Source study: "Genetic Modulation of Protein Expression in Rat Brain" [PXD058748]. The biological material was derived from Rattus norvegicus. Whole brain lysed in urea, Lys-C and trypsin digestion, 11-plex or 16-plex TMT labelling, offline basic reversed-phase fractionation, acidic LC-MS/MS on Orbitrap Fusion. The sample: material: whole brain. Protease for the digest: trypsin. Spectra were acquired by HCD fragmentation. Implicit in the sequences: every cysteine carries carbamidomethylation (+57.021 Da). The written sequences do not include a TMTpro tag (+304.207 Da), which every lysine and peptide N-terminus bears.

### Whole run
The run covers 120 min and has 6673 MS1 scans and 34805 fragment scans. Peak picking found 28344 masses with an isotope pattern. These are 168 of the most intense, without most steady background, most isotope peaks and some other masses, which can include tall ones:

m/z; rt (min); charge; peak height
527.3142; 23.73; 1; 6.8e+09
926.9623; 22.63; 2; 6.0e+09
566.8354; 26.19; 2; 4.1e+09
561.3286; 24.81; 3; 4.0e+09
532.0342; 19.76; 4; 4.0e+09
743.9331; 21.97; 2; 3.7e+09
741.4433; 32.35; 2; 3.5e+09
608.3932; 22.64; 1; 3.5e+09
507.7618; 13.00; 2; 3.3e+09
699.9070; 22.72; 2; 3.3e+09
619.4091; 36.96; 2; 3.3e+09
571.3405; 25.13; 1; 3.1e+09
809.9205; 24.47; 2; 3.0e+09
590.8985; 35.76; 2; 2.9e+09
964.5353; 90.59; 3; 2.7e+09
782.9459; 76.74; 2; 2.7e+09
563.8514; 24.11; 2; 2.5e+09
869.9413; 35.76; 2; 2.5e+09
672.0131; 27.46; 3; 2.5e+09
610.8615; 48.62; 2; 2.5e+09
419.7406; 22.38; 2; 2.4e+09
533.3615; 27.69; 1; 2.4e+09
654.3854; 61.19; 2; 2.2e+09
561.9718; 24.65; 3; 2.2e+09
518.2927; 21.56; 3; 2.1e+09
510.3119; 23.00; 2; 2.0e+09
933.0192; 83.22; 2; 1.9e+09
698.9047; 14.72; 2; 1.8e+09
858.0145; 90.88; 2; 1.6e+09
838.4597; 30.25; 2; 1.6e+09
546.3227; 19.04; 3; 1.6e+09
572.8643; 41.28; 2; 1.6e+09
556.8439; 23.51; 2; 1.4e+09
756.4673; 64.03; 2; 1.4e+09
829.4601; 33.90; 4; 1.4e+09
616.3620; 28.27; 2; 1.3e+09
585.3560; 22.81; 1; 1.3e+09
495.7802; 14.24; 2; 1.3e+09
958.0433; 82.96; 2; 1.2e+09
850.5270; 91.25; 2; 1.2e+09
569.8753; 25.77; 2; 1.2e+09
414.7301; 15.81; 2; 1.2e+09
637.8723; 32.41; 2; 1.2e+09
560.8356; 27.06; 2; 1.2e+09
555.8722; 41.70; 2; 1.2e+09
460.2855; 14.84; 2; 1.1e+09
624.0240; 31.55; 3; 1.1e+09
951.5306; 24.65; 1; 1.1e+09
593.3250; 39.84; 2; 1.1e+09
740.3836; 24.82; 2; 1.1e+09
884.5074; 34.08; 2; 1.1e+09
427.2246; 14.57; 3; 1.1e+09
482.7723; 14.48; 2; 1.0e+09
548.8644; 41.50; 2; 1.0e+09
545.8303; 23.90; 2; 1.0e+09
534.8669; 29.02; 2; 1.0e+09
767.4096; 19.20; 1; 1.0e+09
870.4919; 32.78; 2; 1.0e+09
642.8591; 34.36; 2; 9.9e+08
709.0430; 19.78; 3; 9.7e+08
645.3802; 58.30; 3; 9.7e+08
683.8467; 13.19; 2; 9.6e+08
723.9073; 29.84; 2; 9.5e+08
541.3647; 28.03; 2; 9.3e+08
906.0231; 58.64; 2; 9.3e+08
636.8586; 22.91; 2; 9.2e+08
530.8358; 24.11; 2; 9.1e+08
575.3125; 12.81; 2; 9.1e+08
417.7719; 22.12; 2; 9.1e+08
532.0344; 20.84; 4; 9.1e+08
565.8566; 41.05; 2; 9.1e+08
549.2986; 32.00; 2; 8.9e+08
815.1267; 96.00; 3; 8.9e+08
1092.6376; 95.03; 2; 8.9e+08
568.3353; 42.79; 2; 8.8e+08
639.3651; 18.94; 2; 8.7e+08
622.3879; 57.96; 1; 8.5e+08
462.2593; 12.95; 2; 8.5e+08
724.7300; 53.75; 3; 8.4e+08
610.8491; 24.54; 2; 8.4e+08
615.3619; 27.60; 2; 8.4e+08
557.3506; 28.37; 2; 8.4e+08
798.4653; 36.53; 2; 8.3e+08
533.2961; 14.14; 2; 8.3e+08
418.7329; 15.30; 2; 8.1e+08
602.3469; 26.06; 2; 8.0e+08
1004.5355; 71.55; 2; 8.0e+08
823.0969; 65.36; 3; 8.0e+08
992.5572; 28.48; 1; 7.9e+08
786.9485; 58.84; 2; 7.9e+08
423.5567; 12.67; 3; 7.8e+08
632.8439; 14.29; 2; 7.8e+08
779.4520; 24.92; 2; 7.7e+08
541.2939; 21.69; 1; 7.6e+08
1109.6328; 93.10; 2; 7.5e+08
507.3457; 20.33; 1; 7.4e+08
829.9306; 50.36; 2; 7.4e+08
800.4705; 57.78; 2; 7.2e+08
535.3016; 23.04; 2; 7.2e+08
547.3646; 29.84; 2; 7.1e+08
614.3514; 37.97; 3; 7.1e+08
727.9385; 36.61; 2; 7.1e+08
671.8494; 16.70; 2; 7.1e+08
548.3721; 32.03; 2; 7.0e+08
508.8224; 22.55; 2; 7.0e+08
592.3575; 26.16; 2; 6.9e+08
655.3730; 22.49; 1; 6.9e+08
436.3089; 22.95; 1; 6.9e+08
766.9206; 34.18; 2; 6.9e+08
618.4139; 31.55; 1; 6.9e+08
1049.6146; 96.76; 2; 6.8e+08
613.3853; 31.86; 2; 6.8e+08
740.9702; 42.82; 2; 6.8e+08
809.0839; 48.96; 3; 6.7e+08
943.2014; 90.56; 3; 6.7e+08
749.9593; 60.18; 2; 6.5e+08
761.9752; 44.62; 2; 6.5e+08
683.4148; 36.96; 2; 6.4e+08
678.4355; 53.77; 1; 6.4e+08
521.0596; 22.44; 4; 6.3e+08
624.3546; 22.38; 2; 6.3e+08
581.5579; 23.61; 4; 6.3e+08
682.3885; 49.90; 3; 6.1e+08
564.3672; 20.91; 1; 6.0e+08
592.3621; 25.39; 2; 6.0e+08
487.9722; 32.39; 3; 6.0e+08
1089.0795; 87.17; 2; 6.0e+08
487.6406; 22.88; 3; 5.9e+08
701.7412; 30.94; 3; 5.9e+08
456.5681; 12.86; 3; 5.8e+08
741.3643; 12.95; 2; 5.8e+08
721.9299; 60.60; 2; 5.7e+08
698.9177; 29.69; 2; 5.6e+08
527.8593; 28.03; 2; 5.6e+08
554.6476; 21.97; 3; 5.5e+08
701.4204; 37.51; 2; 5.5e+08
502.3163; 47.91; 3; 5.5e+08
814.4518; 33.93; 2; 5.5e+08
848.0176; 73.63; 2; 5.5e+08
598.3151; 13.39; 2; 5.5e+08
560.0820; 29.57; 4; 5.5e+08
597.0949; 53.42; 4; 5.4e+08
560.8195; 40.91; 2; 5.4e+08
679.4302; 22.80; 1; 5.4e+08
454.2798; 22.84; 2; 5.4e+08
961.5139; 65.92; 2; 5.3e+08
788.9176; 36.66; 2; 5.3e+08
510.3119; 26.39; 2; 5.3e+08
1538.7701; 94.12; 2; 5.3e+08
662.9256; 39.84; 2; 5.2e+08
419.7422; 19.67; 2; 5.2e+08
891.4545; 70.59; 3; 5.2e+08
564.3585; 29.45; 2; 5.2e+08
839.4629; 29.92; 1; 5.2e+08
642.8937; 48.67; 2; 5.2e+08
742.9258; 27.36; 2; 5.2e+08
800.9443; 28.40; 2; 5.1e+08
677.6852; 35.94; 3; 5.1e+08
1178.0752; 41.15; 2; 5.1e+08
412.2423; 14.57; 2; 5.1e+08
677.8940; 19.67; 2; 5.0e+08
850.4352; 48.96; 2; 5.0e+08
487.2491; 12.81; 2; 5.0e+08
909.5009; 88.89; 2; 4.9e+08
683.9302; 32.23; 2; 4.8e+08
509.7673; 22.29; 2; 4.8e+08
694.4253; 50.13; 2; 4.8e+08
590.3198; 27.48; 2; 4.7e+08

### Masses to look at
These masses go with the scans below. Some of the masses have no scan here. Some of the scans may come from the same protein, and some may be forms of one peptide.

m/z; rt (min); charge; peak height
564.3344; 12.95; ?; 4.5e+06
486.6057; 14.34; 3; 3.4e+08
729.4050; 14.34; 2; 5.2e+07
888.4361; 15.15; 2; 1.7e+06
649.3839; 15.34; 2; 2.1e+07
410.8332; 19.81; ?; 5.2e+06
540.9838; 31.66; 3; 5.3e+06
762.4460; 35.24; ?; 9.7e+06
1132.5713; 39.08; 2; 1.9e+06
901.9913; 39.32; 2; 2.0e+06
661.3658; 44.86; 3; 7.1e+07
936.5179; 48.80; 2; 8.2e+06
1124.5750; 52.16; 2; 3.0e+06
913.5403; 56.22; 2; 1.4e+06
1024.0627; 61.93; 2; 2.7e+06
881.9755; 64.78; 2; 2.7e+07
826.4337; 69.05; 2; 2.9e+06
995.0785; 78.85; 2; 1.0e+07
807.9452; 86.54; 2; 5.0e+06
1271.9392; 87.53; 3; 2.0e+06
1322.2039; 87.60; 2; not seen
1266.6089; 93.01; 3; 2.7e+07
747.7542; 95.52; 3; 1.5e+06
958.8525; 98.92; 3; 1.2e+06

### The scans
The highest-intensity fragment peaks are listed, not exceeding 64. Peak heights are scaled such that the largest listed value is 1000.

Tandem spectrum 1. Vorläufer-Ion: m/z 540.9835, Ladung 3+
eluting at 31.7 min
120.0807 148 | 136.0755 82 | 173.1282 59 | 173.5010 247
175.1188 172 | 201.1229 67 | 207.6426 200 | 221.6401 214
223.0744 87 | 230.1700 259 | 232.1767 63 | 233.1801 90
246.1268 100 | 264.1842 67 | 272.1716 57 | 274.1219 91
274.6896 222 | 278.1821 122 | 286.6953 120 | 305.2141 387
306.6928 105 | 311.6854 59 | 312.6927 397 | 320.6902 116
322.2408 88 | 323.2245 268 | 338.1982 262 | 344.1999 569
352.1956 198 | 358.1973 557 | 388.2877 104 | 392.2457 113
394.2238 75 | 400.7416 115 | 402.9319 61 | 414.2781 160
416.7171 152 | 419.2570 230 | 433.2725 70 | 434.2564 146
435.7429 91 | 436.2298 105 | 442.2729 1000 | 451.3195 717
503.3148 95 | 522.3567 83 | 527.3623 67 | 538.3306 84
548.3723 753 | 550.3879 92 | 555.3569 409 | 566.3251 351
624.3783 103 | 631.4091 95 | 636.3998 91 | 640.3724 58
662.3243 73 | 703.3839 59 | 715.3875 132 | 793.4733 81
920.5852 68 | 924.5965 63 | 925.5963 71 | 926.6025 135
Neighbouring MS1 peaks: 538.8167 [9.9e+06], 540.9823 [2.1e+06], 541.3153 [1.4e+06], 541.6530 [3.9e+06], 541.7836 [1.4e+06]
Best candidate: HLCISGTPK (0.99)
From: Dual E2 ubiquitin-conjugating enzyme/E3 ubiquitin-protein ligase BIRC6 (Birc6, A0A0G2JZ53)
Fragment ions:
442.2729 → b1
548.3723 → y2
451.3195 → y1
358.1973 → b3 2+
555.3569 → b2
305.2141 → tag ion
274.6896 → y2 2+
221.6401 → b1 2+
414.2781 → a1
715.3875 → b3
278.1821 → b2 2+
631.4091 → y3-H2O
793.4733 → y5
527.3623 → a2

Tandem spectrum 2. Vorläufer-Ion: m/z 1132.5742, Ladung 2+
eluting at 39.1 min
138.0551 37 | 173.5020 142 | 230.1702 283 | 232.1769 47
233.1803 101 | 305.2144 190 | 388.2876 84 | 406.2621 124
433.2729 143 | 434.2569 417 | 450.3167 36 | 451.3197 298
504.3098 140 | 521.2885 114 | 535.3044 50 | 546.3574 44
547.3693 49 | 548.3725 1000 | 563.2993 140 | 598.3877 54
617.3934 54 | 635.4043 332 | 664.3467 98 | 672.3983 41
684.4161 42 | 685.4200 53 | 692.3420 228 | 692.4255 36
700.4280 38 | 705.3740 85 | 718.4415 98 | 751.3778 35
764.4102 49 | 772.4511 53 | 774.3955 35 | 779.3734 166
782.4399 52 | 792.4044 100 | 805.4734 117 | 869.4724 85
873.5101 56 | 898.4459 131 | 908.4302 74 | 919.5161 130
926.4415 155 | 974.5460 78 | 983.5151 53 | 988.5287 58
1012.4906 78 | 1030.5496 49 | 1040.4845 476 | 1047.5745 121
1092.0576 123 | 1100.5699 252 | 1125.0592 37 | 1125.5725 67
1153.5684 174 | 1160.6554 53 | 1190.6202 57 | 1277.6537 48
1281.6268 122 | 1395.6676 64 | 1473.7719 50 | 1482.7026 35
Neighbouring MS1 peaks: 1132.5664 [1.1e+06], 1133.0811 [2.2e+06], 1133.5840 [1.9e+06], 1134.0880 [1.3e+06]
Best candidate: EEESFNIQNSM[Oxidation]SPK (0.99)
From: Chondroitin sulfate proteoglycan 5 (Cspg5, Q9ERQ6)
Fragment ions:
548.3725 → y2
1040.4845 → b6
434.2569 → b1
635.4043 → y3
451.3197 → y1
1100.5699 → precursor-CH4SO 2+
692.3420 → b3
305.2144 → tag ion
1153.5684 → b7
779.3734 → b4
926.4415 → b5
563.2993 → b2
898.4459 → a5
919.5161 → y6-CH4SO
406.2621 → a1
1281.6268 → b8
1047.5745 → y7-CH4SO
805.4734 → y5-CH4SO
664.3467 → a3
718.4415 → y4-CH4SO
869.4724 → y5
1012.4906 → a6
908.4302 → b5-H2O
1125.5725 → a7
1395.6676 → b9
617.3934 → y3-H2O
1160.6554 → y8-CH4SO
983.5151 → y6
782.4399 → y4
535.3044 → a2
1482.7026 → b10
751.3778 → a4

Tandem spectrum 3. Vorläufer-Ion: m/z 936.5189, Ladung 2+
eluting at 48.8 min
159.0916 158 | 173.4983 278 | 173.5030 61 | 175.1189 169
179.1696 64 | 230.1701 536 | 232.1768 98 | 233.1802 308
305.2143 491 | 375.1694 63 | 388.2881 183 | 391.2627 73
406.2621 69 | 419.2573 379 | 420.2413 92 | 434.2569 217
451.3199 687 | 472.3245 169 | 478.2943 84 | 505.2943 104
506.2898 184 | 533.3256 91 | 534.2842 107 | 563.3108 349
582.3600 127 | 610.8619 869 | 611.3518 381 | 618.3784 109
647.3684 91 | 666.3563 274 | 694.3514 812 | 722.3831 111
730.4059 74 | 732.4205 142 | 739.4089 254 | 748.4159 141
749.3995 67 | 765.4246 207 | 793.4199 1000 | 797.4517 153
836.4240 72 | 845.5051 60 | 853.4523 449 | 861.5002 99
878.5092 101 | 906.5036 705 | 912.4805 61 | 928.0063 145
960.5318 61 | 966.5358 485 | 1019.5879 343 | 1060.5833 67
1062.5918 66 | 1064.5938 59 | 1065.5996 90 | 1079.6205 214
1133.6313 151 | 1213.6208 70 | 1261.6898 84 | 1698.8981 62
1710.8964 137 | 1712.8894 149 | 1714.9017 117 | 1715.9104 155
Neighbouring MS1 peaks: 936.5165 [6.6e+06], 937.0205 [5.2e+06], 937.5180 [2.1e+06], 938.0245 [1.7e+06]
Best candidate: NSGMVILNQCK (0.99)
From: Copine 4 (Cpne4, A0ABK0LVU1)
Fragment ions:
793.4199 → b5
694.3514 → b4
906.5036 → b6
451.3199 → y1
305.2143 → tag ion
966.5358 → y5
853.4523 → y4
611.3518 → y2
419.2573 → b1
563.3108 → b3
1019.5879 → b7
666.3563 → a4
739.4089 → y3
1079.6205 → y6
765.4246 → a5
506.2898 → b2
1133.6313 → b8
928.0063 → precursor-NH3 2+
722.3831 → y3-NH3
878.5092 → a6
478.2943 → a2
1261.6898 → b9
391.2627 → a1
836.4240 → y4-NH3
1062.5918 → y6-NH3
375.1694 → int SGMV

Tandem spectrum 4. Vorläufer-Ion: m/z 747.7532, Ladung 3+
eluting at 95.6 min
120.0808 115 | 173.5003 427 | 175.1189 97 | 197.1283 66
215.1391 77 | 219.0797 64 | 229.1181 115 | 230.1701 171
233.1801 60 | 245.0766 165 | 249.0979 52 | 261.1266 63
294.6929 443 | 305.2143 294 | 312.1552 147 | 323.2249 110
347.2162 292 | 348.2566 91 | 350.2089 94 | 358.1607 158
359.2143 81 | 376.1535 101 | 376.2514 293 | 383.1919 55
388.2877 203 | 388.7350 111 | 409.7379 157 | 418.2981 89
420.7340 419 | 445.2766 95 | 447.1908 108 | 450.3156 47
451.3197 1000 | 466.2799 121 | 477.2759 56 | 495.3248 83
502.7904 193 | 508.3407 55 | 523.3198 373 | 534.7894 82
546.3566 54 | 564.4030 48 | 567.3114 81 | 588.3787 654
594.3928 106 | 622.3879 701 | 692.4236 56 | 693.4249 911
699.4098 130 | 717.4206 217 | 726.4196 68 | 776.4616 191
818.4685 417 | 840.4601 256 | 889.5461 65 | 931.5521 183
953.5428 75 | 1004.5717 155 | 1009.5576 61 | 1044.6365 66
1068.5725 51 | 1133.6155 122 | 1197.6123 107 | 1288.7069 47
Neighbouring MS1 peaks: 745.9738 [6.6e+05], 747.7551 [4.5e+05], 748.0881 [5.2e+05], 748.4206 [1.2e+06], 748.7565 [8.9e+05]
Best candidate: AFVAM[Oxidation]LDELLTEHK (0.99)
From: Cytochrome P450 2D4 (Cyp2d4, Q64680)
Fragment ions:
451.3197 → y1
693.4249 → b4
622.3879 → b3
588.3787 → y2
294.6929 → y2 2+
818.4685 → y4
523.3198 → b2
305.2143 → tag ion
376.2514 → b1
840.4601 → b5
717.4206 → y3
776.4616 → b5-CH4SO
931.5521 → y5
245.0766 → int DE
358.1607 → int LDE
409.7379 → y4 2+
1004.5717 → b7-CH4SO
699.4098 → y3-H2O
1133.6155 → b8-CH4SO
466.2799 → y5 2+
229.1181 → int LD
120.0808 → Imm-F
447.1908 → int AM[Oxidation]LD
1197.6123 → b8
594.3928 → a3
376.1535 → int M[Oxidation]LD
350.2089 → y3-H2O 2+
348.2566 → a1
495.3248 → a2
359.2143 → y3 2+
215.1391 → int LT
953.5428 → b6
726.4196 → precursor-CH4SO 3+
1044.6365 → y6
197.1283 → int LT-H2O
889.5461 → b6-CH4SO
219.0797 → int AM[Oxidation]
261.1266 → int M[Oxidation]L
1068.5725 → b7
1288.7069 → y8

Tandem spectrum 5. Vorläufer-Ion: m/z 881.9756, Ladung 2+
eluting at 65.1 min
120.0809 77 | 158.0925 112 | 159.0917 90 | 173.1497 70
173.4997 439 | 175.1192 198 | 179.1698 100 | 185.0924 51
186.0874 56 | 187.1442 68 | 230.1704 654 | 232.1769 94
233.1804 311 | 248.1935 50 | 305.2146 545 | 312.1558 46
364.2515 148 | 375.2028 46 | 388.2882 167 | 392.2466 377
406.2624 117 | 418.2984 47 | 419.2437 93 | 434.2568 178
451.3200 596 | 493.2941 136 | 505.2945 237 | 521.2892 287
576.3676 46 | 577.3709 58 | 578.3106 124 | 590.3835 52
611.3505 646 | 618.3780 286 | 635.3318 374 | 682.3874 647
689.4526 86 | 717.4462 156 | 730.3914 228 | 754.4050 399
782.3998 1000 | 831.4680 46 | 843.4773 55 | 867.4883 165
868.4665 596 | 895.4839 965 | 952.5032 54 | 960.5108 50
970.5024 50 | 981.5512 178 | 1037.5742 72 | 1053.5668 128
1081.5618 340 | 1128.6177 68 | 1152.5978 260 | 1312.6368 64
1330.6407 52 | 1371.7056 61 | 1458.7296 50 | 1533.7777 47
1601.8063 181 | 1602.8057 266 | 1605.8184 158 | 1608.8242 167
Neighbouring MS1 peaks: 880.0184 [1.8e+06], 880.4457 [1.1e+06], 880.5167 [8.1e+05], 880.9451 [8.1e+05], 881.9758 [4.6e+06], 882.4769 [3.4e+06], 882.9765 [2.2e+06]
Best candidate: SEGGFIWACK (0.99)
From: Isocitrate dehydrogenase [NADP] cytoplasmic (Idh1, P41562)
Fragment ions:
782.3998 → b5
895.4839 → b6
682.3874 → y3
611.3505 → y2
451.3200 → y1
868.4665 → y4
305.2146 → tag ion
754.4050 → a5
392.2466 → b1
635.3318 → b4
1081.5618 → b7
521.2892 → b2
1152.5978 → b8
981.5512 → y5
867.4883 → a6
364.2515 → a1
493.2941 → a2
1053.5668 → a7
578.3106 → b3
159.0917 → Imm-W
120.0809 → Imm-F
1128.6177 → y6
1312.6368 → b9
1371.7056 → y9
375.2028 → int GGFI

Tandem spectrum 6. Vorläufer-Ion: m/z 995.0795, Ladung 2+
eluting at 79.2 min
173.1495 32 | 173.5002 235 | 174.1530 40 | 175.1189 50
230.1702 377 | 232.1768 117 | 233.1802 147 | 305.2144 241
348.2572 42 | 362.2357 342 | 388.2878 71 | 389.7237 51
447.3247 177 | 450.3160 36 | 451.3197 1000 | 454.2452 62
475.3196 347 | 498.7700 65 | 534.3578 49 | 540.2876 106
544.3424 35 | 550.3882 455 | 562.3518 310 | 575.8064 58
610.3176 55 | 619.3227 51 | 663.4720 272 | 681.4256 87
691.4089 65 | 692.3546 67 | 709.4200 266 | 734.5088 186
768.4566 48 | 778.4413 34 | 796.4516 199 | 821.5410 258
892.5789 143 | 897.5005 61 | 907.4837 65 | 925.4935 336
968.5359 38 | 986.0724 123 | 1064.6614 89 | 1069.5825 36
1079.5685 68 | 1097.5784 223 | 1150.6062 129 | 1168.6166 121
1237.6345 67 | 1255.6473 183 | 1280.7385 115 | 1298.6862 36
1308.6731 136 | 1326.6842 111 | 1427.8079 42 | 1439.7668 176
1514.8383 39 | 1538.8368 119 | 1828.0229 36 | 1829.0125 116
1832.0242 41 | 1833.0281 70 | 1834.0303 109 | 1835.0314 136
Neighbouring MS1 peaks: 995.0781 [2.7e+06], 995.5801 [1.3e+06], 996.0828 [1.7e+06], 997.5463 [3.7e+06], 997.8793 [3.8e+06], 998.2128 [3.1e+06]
Best candidate: GLSFSEATASALVK (0.99)
From: Gamma-adducin (Add3, Q62847)
Fragment ions:
451.3197 → y1
550.3882 → y2
475.3196 → b2
362.2357 → b1
925.4935 → b6
562.3518 → b3
663.4720 → y3
709.4200 → b4
821.5410 → y5
305.2144 → tag ion
1097.5784 → b8
796.4516 → b5
734.5088 → y4
1255.6473 → b10
447.3247 → a2
1439.7668 → b12
892.5789 → y6
1308.6731 → b11-H2O
1150.6062 → b9-H2O
986.0724 → precursor-H2O 2+
1168.6166 → b9
1538.8368 → b13
1280.7385 → y10
1326.6842 → b11
1064.6614 → y8
681.4256 → a4
1079.5685 → b8-H2O
1237.6345 → b10-H2O
907.4837 → b6-H2O
691.4089 → b4-H2O
897.5005 → a6
534.3578 → a3
768.4566 → a5
1427.8079 → y11
1514.8383 → y12
1069.5825 → a8
1298.6862 → a11
544.3424 → b3-H2O
778.4413 → b5-H2O

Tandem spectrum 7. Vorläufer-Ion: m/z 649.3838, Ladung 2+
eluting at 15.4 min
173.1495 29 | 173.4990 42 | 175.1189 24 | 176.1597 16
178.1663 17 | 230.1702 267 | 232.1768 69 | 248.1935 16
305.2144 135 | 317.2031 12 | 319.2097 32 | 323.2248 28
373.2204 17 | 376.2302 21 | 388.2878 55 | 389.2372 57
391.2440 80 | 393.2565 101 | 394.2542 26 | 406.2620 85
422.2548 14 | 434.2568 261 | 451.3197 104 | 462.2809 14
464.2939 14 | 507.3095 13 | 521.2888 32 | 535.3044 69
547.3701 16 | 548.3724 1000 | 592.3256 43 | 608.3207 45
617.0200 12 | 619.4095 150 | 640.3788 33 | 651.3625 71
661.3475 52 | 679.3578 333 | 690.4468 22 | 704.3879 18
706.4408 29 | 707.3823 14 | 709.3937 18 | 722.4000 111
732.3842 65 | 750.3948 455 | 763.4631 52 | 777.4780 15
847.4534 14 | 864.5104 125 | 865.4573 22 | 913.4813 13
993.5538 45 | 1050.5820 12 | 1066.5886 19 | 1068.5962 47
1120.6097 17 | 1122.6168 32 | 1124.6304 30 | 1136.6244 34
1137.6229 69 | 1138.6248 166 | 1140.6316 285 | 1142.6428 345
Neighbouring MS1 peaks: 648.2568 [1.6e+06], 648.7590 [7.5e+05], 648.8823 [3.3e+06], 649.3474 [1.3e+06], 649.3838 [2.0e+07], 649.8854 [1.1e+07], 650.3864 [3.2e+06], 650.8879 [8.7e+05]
Best candidate: ETGSAPK (0.99)
From: Bifunctional glutamate/proline--tRNA ligase (Eprs1, A0A8I6GJ92)
Fragment ions:
548.3724 → y2
750.3948 → b5
679.3578 → b4
434.2568 → b1
619.4095 → y3
305.2144 → tag ion
864.5104 → y6
722.4000 → a5
451.3197 → y1
406.2620 → a1
651.3625 → a4
535.3044 → b2
732.3842 → b5-H2O
661.3475 → b4-H2O
763.4631 → y5
592.3256 → b3
640.3788 → precursor-H2O 2+
706.4408 → y4
847.4534 → b6
507.3095 → a2

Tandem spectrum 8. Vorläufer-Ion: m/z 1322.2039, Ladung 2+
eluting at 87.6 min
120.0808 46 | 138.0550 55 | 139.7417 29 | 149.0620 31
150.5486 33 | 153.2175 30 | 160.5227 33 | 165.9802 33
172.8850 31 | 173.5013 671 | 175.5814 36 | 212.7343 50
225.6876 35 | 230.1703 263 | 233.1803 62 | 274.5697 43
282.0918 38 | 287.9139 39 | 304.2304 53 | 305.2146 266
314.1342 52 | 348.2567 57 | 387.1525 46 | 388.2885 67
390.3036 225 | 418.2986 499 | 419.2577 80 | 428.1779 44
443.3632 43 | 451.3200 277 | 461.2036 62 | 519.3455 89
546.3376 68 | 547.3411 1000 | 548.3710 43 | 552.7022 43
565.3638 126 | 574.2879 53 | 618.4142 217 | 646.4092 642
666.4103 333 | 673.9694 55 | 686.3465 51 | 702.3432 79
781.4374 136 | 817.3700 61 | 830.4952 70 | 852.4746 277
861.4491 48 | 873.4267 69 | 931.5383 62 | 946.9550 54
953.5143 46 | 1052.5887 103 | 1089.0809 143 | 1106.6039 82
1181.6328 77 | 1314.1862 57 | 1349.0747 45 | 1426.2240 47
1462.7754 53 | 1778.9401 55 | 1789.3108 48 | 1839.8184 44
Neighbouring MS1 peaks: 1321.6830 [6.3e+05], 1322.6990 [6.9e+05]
Best candidate: LEVPSEFLQDETVADTNK (0.99)
From: Intraflagellar transport protein 81 homolog (Ift81, P83829)
Fragment ions:
547.3411 → b2
646.4092 → b3
418.2986 → b1
666.4103 → y3
852.4746 → y5
451.3200 → y1
305.2146 → tag ion
390.3036 → a1
618.4142 → a3
781.4374 → y4
565.3638 → y2
1052.5887 → y7
519.3455 → a2
1106.6039 → b7
702.3432 → int PSEFLQ
1181.6328 → y8
830.4952 → b5
461.2036 → int PSEF
574.2879 → int PSEFL
1462.7754 → b10
314.1342 → int PSE
120.0808 → Imm-F

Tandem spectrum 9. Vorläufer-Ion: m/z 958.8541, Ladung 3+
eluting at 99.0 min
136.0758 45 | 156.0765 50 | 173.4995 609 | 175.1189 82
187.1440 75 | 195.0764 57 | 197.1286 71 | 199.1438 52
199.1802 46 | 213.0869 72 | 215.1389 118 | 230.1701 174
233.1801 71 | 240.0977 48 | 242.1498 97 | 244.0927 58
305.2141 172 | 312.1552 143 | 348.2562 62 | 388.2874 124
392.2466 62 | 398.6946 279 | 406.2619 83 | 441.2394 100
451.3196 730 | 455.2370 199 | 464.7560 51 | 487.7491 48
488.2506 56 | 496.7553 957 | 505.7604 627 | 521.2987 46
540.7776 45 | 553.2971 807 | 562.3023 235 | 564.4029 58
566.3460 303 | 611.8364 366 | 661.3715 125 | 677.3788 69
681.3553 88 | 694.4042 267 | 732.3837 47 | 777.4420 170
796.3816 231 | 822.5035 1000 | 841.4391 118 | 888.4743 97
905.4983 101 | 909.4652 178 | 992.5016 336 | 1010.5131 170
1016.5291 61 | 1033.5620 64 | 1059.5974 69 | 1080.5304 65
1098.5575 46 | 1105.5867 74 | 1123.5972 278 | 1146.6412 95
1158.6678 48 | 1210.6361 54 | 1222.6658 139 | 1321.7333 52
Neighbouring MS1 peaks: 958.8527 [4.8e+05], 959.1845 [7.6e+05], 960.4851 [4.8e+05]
Best candidate: TM[Oxidation]QDITLVVETLLQQM[Oxidation]QDK (0.99)
From: Heat shock factor-binding protein 1 (Hsbp1, Q8K3X8)
Fragment ions:
553.2971 → b2
451.3196 → y1
992.5016 → b6-H2O
566.3460 → y2
1123.5972 → b7
694.4042 → y3
796.3816 → b4
909.4652 → b5
305.2141 → tag ion
777.4420 → y4-CH4SO
1010.5131 → b6
1222.6658 → b8
841.4391 → y4
905.4983 → y5-CH4SO
1146.6412 → y7-CH4SO
681.3553 → b3
406.2619 → b1
1105.5867 → b7-H2O
677.3788 → y3-NH3
1059.5974 → b7-CH4SO
1080.5304 → y6-NH3
1033.5620 → y6-CH4SO
1210.6361 → y7
1321.7333 → b9
1158.6678 → b8-CH4SO
732.3837 → b4-CH4SO

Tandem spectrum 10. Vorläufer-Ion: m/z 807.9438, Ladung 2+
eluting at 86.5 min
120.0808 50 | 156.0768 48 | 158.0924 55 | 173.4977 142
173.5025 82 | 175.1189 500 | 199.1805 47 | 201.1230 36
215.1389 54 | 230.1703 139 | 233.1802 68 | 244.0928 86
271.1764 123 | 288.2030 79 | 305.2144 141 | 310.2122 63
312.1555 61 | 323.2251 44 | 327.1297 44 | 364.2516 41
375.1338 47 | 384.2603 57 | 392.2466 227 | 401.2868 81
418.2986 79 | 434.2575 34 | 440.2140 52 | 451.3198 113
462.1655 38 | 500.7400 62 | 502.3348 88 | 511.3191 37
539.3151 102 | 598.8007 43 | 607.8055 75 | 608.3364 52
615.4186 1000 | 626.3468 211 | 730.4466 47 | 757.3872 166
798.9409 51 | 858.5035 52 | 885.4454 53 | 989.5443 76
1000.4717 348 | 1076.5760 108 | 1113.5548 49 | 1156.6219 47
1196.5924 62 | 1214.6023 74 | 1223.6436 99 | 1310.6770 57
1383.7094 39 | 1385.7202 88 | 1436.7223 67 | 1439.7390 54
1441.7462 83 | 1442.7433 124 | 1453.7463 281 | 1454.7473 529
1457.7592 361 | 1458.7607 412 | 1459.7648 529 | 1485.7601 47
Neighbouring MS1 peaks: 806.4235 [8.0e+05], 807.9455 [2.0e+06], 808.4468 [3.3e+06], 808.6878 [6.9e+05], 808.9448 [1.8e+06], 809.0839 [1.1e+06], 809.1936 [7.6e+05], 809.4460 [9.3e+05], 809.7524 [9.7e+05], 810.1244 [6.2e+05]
Best candidate: SFSMQDLTLIR (0.99)
From: Receptor expression-enhancing protein (Reep2, A0A0G2K1L5)
Fragment ions:
615.4186 → y5
175.1189 → y1
1000.4717 → b6
392.2466 → b1
626.3468 → b3
757.3872 → b4
305.2144 → tag ion
271.1764 → y2-NH3
1076.5760 → y9
539.3151 → b2
1223.6436 → y10
502.3348 → y4
244.0928 → int QD
401.2868 → y3
288.2030 → y2
989.5443 → y8
1214.6023 → b8
1196.5924 → b8-H2O
384.2603 → y3-NH3
158.0924 → y1-NH3
215.1389 → int LT
885.4454 → b5
608.3364 → b3-H2O
858.5035 → y7
798.9409 → precursor-H2O 2+
120.0808 → Imm-F
1113.5548 → b7
375.1338 → int MQD
730.4466 → y6
364.2516 → a1
462.1655 → int SMQD
511.3191 → a2

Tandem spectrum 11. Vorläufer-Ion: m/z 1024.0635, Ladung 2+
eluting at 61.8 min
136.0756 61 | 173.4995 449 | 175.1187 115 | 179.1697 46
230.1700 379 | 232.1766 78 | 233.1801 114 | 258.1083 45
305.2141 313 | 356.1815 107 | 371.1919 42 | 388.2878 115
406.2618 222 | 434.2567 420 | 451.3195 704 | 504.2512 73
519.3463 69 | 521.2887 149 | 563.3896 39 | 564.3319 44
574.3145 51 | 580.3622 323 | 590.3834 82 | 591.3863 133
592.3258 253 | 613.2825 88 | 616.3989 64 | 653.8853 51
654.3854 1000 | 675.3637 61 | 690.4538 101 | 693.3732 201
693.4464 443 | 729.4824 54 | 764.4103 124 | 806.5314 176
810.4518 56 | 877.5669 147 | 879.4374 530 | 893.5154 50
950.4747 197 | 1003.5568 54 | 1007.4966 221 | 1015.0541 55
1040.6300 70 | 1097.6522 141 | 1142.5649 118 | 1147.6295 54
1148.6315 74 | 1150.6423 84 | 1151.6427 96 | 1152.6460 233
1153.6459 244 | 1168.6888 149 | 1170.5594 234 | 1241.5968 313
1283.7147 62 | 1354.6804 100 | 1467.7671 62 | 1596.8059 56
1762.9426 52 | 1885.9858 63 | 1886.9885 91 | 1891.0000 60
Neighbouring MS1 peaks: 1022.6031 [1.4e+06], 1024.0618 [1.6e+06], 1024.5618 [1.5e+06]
Best candidate: ESATADAGYAILEK (0.99)
From: RNA-binding protein 10 (Rbm10, P70501)
Fragment ions:
451.3195 → y1
879.4374 → b6
693.4464 → y3
434.2567 → b1
580.3622 → y2
305.2141 → tag ion
1241.5968 → b10
592.3258 → b3
1170.5594 → b9
406.2618 → a1
1007.4966 → b8
693.3732 → b4
950.4747 → b7
806.5314 → y4
521.2887 → b2
1168.6888 → y8
877.5669 → y5
1097.6522 → y7
764.4103 → b5
1142.5649 → a9
1354.6804 → b11
1040.6300 → y6
1283.7147 → y9
1467.7671 → b12
136.0756 → Imm-Y
675.3637 → b4-H2O
1596.8059 → b13
1015.0541 → precursor-H2O 2+
574.3145 → b3-H2O
258.1083 → int ADA
564.3319 → a3

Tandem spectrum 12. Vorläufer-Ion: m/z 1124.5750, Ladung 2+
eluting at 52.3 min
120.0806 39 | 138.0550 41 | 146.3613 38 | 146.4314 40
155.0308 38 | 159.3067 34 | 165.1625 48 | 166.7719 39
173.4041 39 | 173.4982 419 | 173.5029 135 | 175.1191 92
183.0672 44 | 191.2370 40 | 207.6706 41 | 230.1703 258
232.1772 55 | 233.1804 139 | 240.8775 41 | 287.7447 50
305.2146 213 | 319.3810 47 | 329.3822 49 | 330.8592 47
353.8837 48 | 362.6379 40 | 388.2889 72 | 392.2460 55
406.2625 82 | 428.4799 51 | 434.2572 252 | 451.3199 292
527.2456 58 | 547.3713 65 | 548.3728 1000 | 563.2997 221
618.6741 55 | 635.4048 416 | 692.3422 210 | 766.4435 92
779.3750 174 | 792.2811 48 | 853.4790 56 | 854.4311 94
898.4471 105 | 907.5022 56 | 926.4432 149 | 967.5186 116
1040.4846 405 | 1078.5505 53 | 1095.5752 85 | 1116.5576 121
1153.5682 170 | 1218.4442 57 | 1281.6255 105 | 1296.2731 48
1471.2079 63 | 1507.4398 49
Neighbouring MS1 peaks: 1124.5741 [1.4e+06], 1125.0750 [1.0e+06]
Relative to scan 2, this peptide measures about 16.00 Da lighter. Recurring here: scan 2's b4, b5, b6, b7, b8, y1, y2 and y3. Moved by the same mass: that scan's y4 to 766.4435, y5 to 853.4790, y6 to 967.5186.
Best candidate: EEESFNIQNSMSPK (0.99)
From: Chondroitin sulfate proteoglycan 5 (Cspg5, Q9ERQ6)
Fragment ions:
548.3728 → y2
635.4048 → y3
1040.4846 → b6
451.3199 → y1
434.2572 → b1
563.2997 → b2
305.2146 → tag ion
692.3422 → b3
779.3750 → b4
1153.5682 → b7
926.4432 → b5
967.5186 → y6
898.4471 → a5
1281.6255 → b8
766.4435 → y4
1095.5752 → y7
406.2625 → a1
853.4790 → y5
1078.5505 → y7-NH3
120.0806 → Imm-F

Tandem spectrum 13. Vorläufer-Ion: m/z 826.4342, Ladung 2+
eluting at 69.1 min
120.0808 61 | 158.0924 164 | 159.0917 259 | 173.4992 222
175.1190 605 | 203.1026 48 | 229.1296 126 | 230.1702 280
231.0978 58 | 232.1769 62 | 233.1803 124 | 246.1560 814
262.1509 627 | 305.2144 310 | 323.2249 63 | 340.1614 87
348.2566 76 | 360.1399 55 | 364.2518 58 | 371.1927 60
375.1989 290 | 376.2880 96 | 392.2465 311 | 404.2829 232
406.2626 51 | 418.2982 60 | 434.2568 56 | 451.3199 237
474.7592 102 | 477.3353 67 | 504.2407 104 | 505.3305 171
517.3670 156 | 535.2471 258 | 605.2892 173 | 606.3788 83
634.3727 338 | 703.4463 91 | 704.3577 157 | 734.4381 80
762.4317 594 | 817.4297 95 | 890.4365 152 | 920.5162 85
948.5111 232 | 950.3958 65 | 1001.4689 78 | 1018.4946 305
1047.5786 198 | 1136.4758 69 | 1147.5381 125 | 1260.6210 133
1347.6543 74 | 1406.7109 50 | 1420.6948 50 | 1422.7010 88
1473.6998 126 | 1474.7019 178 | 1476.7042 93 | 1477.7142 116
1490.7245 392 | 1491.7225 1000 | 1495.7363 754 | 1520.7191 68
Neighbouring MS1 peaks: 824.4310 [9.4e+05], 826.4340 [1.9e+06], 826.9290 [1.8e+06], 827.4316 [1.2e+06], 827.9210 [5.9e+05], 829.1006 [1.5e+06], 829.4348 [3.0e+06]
Best candidate: SLEQWVTEEAR (0.99)
From: Cytochrome P450 2D4 (Cyp2d4, Q64680)
Fragment ions:
246.1560 → y2
175.1190 → y1
762.4317 → b4
634.3727 → b3
392.2465 → b1
305.2144 → tag ion
1018.4946 → y8
375.1989 → y3
159.0917 → Imm-W
948.5111 → b5
1047.5786 → b6
605.2892 → y5
505.3305 → b2
158.0924 → y1-NH3
704.3577 → y6
890.4365 → y7
1260.6210 → y10
229.1296 → y2-NH3
1147.5381 → y9
504.2407 → y4
817.4297 → precursor-H2O 2+
920.5162 → a5
606.3788 → a3
734.4381 → a4
1001.4689 → y8-NH3
477.3353 → a2
371.1927 → int LEQ
231.0978 → int TE
364.2518 → a1
360.1399 → int TEE
1406.7109 → b9
203.1026 → int TE-CO

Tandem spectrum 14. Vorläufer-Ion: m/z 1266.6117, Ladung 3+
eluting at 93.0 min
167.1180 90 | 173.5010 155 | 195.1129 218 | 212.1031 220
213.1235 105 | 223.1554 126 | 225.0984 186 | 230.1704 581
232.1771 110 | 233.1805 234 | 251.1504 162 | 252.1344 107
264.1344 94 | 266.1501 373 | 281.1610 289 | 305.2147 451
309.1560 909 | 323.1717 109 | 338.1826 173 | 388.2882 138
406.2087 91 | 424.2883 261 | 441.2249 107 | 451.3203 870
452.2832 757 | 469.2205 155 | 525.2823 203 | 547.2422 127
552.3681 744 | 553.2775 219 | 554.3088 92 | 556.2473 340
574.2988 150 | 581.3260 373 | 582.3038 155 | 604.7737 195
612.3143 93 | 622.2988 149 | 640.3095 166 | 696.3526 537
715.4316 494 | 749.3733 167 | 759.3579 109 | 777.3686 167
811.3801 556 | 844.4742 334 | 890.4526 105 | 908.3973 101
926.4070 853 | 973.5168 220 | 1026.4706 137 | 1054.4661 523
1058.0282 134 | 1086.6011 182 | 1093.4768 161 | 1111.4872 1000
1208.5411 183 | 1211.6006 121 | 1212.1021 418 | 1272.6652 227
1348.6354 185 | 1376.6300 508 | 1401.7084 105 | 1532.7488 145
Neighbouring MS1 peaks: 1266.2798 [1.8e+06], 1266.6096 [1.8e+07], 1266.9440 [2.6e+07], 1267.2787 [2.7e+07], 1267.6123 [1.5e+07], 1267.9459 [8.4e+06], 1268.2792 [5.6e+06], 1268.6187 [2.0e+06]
Best candidate: FEDDDQGPPAPPNPFSHLMEGELEEYTK (0.99)
From: Gamma-adducin (Add3, Q62847)
Fragment ions:
1111.4872 → b7
309.1560 → int PPN
451.3203 → y1
926.4070 → b5
452.2832 → b1
552.3681 → y2
811.3801 → b4
696.3526 → b3
1054.4661 → b6
1376.6300 → b10
715.4316 → y3
305.2147 → tag ion
266.1501 → int PPA
581.3260 → b2
844.4742 → y4
424.2883 → a1
1272.6652 → y8
973.5168 → y5
212.1031 → int PN
553.2775 → int PPNPF
195.1129 → int PP
225.0984 → int SH
1348.6354 → a10
1208.5411 → b8
1086.6011 → y6
338.1826 → int SHL
640.3095 → int PPNPFS
251.1504 → int HL
1093.4768 → b7-H2O
469.2205 → int PFSH
582.3038 → int PFSHL
574.2988 → int PPAPPN
1532.7488 → y10
1026.4706 → a6
223.1554 → int HL-CO
1211.6006 → y18 2+
323.1717 → int GPPA
252.1344 → int GPP
1401.7084 → y9
908.3973 → b5-H2O
406.2087 → int PPNP
167.1180 → int PP-CO

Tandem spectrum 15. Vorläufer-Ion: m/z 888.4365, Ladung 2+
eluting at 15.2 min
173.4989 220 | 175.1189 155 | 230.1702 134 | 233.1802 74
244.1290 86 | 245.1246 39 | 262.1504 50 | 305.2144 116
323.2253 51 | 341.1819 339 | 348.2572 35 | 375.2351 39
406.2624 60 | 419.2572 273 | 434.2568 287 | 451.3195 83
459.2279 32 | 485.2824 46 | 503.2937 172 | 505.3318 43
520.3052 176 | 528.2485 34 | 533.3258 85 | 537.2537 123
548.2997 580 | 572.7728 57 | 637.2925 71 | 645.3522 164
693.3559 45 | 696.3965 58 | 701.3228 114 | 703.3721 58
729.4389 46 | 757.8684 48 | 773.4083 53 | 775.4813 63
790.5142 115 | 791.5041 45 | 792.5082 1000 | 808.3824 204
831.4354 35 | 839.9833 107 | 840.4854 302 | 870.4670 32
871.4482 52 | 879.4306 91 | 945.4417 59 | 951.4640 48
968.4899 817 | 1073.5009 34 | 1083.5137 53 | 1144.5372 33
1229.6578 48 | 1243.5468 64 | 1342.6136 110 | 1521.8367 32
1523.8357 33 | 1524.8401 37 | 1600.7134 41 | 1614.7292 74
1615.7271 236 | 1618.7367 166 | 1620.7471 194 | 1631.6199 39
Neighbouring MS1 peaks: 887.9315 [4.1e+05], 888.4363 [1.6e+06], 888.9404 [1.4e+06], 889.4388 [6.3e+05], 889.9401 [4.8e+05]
Best candidate: EVCDHQAEQLSR (0.99)
From: Sperm antigen with calponin homology and coiled-coil domains 1 (Specc1, A0A0G2K5D7)
Fragment ions:
968.4899 → y8
434.2568 → b1
808.3824 → b4
503.2937 → y4
175.1189 → y1
537.2537 → b6 2+
305.2144 → tag ion
701.3228 → b9 2+
1342.6136 → y11
879.4306 → precursor-H2O 2+
533.3258 → b2
637.2925 → b8 2+
1243.5468 → y10
406.2624 → a1
945.4417 → b5
703.3721 → y6
572.7728 → b7 2+
1083.5137 → y9
262.1504 → y2
757.8684 → b10 2+
951.4640 → y8-NH3
485.2824 → y4-H2O
693.3559 → b3
505.3318 → a2
375.2351 → y3
245.1246 → y2-NH3
831.4354 → y7
1073.5009 → b6
528.2485 → b6-H2O 2+
1144.5372 → b7

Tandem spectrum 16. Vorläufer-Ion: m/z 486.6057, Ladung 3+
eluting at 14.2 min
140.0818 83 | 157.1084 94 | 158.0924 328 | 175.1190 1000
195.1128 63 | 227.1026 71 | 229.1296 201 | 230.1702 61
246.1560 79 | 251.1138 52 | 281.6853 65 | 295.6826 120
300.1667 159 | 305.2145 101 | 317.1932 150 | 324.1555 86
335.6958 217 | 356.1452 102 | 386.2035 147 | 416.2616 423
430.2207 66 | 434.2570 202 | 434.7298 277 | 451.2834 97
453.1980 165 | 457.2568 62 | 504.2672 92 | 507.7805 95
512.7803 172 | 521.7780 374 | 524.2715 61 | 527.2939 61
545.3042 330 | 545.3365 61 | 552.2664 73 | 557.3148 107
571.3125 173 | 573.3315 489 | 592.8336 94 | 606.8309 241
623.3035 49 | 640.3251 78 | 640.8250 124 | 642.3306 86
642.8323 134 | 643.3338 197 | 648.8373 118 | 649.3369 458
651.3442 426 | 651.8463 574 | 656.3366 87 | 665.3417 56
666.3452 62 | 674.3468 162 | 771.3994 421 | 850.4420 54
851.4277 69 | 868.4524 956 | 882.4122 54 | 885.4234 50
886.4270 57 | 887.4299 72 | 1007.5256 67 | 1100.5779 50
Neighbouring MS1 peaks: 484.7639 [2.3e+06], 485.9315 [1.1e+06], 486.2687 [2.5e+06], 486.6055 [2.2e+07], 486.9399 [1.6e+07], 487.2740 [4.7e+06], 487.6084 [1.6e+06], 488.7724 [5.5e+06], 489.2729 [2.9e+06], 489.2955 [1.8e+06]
Best candidate: ERPPEEVAAR (0.99)
From: MICOS complex subunit MIC60 (Immt, A0A8I6A9C1)
Fragment ions:
175.1190 → y1
868.4524 → y8
573.3315 → b2-NH3
416.2616 → y4
771.3994 → y7
521.7780 → b6 2+
545.3042 → y5
158.0924 → y1-NH3
434.7298 → y8 2+
606.8309 → b8 2+
335.6958 → b3-NH3 2+
434.2570 → b1
229.1296 → y2-NH3
571.3125 → b7 2+
512.7803 → y9 2+
453.1980 → int PPEE
674.3468 → y6
300.1667 → y3-NH3
317.1932 → y3
386.2035 → y7 2+
295.6826 → b2 2+
356.1452 → int PEE
305.2145 → tag ion
157.1084 → y1-H2O
504.2672 → y9-NH3 2+
656.3366 → y6-H2O
324.1555 → int PPE
246.1560 → y2
552.2664 → int PPEEV
227.1026 → int PE
851.4277 → y8-NH3
1007.5256 → y9-NH3
195.1128 → int PP
457.2568 → b5 2+
527.2939 → y5-H2O
850.4420 → y8-H2O
623.3035 → int PPEEVA

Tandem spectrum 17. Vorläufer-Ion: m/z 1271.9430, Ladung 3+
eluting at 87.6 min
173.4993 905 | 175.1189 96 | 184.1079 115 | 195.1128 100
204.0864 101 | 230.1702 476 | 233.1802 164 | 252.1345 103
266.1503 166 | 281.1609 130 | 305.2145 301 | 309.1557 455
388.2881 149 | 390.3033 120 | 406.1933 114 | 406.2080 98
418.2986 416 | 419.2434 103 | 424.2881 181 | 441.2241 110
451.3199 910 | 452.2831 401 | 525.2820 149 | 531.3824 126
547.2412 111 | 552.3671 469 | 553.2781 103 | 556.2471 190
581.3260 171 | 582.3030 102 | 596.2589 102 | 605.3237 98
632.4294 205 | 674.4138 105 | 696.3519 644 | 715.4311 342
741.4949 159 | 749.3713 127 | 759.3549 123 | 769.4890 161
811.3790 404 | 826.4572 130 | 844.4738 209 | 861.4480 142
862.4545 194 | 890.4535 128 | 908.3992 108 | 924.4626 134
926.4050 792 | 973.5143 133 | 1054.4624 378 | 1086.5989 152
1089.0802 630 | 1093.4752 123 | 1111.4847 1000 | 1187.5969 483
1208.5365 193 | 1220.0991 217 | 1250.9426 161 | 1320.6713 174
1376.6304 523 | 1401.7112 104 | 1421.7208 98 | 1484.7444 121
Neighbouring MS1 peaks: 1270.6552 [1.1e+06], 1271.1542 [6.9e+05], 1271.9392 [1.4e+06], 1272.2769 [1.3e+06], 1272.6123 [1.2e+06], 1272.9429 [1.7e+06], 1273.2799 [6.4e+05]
Against scan 14, this peptide measures about 15.99 Da heavier. The peaks in common include that scan's b10, y1, y2, y3, y4, y5, y6 and y9.
Best candidate: FEDDDQGPPAPPNPFSHLM[Oxidation]EGELEEYTK (0.99)
From: Gamma-adducin (Add3, Q62847)
Fragment ions:
1111.4847 → b7
451.3199 → y1
926.4050 → b5
696.3519 → b3
1376.6304 → b10
552.3671 → y2
309.1557 → int PPN
811.3790 → b4
452.2831 → b1
1054.4624 → b6
715.4311 → y3
305.2145 → tag ion
844.4738 → y4
1208.5365 → b8
424.2881 → a1
581.3260 → b2
266.1503 → int PPA
1086.5989 → y6
973.5143 → y5
826.4572 → y4-H2O
1093.4752 → b7-H2O
1484.7444 → y10-CH4SO
908.3992 → b5-H2O
1401.7112 → y9
553.2781 → int PPNPF
252.1345 → int GPP
582.3030 → int PFSHL
195.1128 → int PP
406.2080 → int PPNP

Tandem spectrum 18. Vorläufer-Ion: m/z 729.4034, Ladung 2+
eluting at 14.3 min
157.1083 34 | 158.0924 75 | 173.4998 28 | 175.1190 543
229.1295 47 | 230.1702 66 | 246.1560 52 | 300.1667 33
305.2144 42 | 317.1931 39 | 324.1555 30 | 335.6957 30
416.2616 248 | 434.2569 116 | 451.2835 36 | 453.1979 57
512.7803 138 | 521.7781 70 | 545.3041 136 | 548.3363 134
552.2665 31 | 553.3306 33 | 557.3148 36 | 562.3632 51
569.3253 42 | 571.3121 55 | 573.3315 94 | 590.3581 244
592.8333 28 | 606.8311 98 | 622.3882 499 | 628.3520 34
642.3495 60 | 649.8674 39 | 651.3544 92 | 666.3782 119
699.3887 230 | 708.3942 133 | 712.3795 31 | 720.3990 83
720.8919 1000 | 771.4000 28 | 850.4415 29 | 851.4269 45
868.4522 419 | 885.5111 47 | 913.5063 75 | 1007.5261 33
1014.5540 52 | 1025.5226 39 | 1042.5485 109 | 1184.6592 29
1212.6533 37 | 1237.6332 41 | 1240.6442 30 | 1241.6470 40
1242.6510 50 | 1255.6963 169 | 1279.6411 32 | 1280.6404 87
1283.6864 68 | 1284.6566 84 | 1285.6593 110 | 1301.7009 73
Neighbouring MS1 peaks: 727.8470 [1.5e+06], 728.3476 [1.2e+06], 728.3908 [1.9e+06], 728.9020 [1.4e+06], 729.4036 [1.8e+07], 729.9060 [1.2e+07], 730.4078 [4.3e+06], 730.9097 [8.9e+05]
The same neutral mass as scan 16, at another charge and at about the same time. Recurring here: scan 16's y1, y2, y3, y4, y5, y7, y8 and y9 2+.
Best candidate: ERPPEEVAAR (0.99)
From: MICOS complex subunit MIC60 (Immt, A0A8I6A9C1)
Fragment ions:
720.8919 → precursor-NH3 2+
175.1190 → y1
868.4522 → y8
416.2616 → y4
590.3581 → b2
1255.6963 → a9
512.7803 → y9 2+
545.3041 → y5
434.2569 → b1
1042.5485 → b6
606.8311 → b8 2+
573.3315 → b2-NH3
720.3990 → precursor-H2O 2+
913.5063 → b5
158.0924 → y1-NH3
521.7781 → b6 2+
1283.6864 → b9
642.3495 → b9 2+
453.1979 → int PPEE
571.3121 → b7 2+
1014.5540 → a6
246.1560 → y2
562.3632 → a2
885.5111 → a5
229.1295 → y2-NH3
851.4269 → y8-NH3
305.2144 → tag ion
317.1931 → y3
1025.5226 → b6-NH3
1212.6533 → b8
157.1083 → y1-H2O
300.1667 → y3-NH3
1007.5261 → y9-NH3
552.2665 → int PPEEV
324.1555 → int PPE
850.4415 → y8-H2O
1184.6592 → a8
771.4000 → y7

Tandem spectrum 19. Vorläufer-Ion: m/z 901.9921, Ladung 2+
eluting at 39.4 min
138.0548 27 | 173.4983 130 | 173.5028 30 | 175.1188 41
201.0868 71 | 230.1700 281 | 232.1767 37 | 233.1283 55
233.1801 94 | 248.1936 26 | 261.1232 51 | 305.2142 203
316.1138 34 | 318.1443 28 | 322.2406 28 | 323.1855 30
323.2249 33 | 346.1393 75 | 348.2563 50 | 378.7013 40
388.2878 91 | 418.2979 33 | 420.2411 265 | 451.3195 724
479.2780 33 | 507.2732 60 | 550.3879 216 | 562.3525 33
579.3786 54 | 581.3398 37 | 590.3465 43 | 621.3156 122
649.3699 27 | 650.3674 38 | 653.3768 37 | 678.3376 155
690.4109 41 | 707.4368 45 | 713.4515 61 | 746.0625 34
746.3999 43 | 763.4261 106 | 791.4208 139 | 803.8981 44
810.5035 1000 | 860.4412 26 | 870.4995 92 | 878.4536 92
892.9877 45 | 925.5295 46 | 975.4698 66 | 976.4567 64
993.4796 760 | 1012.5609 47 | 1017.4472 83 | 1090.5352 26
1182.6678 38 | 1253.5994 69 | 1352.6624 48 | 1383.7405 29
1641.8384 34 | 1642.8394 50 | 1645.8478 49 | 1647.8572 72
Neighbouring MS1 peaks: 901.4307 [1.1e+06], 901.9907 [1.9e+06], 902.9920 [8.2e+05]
Best candidate: DRGGTSDPYVK (0.90)
From: Multiple C2 and transmembrane domain-containing protein 1 (Mctp1, D4ABL6)
Fragment ions:
810.5035 → y4
993.4796 → b7
451.3195 → y1
420.2411 → b1
550.3879 → y2
305.2142 → tag ion
791.4208 → b5
878.4536 → b6
1253.5994 → b9
975.4698 → b7-H2O
976.4567 → b7-NH3
713.4515 → y3
233.1283 → int PY-CO
261.1232 → int PY
1352.6624 → b10
1012.5609 → y6
925.5295 → y5
892.9877 → precursor-H2O 2+
1383.7405 → y10
860.4412 → b6-H2O
1090.5352 → b8

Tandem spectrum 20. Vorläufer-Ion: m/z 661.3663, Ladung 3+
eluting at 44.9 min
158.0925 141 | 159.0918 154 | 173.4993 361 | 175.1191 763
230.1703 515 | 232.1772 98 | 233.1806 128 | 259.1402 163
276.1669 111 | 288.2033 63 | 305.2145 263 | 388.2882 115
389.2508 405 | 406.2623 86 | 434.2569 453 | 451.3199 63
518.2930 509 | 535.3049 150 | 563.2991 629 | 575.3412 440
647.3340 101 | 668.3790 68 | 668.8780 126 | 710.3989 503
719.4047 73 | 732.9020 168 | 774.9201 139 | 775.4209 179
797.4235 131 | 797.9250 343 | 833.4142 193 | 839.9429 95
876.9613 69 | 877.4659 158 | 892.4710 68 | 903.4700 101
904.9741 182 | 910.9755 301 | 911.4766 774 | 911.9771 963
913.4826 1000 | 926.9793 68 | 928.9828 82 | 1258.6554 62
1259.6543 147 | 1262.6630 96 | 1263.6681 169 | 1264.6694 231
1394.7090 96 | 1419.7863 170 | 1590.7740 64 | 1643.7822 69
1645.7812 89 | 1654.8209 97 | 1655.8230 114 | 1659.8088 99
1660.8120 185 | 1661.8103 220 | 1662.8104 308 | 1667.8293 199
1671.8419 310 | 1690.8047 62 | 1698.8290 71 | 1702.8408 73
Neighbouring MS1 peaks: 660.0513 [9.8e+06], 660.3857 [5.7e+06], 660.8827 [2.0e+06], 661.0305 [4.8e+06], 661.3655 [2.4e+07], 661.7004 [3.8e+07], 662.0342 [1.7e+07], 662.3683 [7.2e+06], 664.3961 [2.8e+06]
Best candidate: EEPGKWEELTR (0.99)
From: Neural cell adhesion molecule L1-like protein (Chl1, M0RC17)
Fragment ions:
175.1191 → y1
563.2991 → b2
518.2930 → y4
710.3989 → y9 2+
434.2569 → b1
575.3412 → b5 2+
389.2508 → y3
305.2145 → tag ion
833.4142 → y6
775.4209 → y10 2+ M+1
1419.7863 → y9
732.9020 → b7 2+
259.1402 → y2-NH3
159.0918 → Imm-W
535.3049 → a2
158.0925 → y1-NH3
774.9201 → y10 2+
797.4235 → b8 2+
276.1669 → y2
647.3340 → y5
406.2623 → a1
668.3790 → b6 2+

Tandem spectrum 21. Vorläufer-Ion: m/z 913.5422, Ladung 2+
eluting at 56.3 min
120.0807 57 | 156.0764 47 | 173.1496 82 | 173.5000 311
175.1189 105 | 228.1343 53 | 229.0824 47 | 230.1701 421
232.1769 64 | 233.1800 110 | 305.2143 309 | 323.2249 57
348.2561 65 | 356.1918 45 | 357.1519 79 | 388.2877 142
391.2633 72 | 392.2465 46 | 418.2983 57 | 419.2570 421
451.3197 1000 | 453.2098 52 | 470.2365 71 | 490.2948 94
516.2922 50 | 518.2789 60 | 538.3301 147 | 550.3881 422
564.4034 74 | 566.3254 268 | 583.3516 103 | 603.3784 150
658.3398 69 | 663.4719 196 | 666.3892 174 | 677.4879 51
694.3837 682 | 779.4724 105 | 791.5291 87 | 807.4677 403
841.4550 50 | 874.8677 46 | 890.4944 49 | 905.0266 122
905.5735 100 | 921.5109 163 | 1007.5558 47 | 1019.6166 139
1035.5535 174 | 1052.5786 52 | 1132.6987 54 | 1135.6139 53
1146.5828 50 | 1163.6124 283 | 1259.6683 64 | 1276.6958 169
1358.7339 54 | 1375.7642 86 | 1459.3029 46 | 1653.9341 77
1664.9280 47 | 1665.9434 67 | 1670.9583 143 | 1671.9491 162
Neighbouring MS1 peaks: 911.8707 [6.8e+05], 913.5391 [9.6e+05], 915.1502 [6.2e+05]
Best candidate: NFQINNQIVK (0.99)
From: Palmitoyltransferase (Zdhhc9, Q2TGJ9)
Fragment ions:
451.3197 → y1
694.3837 → b3
550.3881 → y2
419.2570 → b1
807.4677 → b4
305.2143 → tag ion
1163.6124 → b7
566.3254 → b2
663.4719 → y3
1035.5535 → b6
666.3892 → a3
1276.6958 → b8
921.5109 → b5
538.3301 → a2
1019.6166 → y6
905.0266 → precursor-NH3 2+
779.4724 → a4
905.5735 → y5
791.5291 → y4
1375.7642 → b9
357.1519 → int NNQ
391.2633 → a1
470.2365 → int QINN
1259.6683 → b8-NH3
120.0807 → Imm-F
1358.7339 → b9-NH3
1132.6987 → y7
228.1343 → int IN
1135.6139 → a7
1146.5828 → b7-NH3
1007.5558 → a6
356.1918 → int QIN

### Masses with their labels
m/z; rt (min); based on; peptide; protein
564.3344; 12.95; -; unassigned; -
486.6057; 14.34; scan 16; ERPPEEVAAR; Immt
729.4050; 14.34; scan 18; ERPPEEVAAR; Immt
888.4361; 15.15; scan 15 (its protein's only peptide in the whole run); EVCDHQAEQLSR; Specc1 (rests on one peptide)
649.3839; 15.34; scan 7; ETGSAPK; Eprs1
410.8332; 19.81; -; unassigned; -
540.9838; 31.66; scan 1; HLCISGTPK; Birc6
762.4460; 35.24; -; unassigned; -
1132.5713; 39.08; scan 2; EEESFNIQNSM[Oxidation]SPK; Cspg5
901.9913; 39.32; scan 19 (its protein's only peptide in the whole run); DRGGTSDPYVK; Mctp1 (rests on one peptide)
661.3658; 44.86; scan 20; EEPGKWEELTR; Chl1
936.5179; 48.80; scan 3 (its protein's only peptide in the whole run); NSGMVILNQCK; Cpne4 (rests on one peptide)
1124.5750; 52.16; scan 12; EEESFNIQNSMSPK; Cspg5
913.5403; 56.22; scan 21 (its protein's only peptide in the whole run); NFQINNQIVK; Zdhhc9 (rests on one peptide)
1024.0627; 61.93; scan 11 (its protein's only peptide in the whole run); ESATADAGYAILEK; Rbm10 (rests on one peptide)
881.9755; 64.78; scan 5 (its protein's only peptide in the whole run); SEGGFIWACK; Idh1 (rests on one peptide)
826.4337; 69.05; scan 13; SLEQWVTEEAR; Cyp2d4
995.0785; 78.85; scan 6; GLSFSEATASALVK; Add3
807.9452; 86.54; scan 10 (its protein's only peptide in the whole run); SFSMQDLTLIR; Reep2 (rests on one peptide)
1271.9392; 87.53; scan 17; FEDDDQGPPAPPNPFSHLM[Oxidation]EGELEEYTK; Add3
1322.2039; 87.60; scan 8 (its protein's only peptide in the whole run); LEVPSEFLQDETVADTNK; Ift81 (rests on one peptide)
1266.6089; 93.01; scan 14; FEDDDQGPPAPPNPFSHLMEGELEEYTK; Add3
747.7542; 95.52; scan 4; AFVAM[Oxidation]LDELLTEHK; Cyp2d4
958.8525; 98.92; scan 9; TM[Oxidation]QDITLVVETLLQQM[Oxidation]QDK; Hsbp1

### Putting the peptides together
- Scans 4 and 13: 2 peptides of Cytochrome P450 2D4 (Cyp2d4, Q64680). These scans cover residues 151-161 and 249-262 of its 500 residues.
- Scans 6, 14 and 17: 2 peptides of Gamma-adducin (Add3, Q62847). These scans cover residues 178-191 and 540-567 of its 705 residues.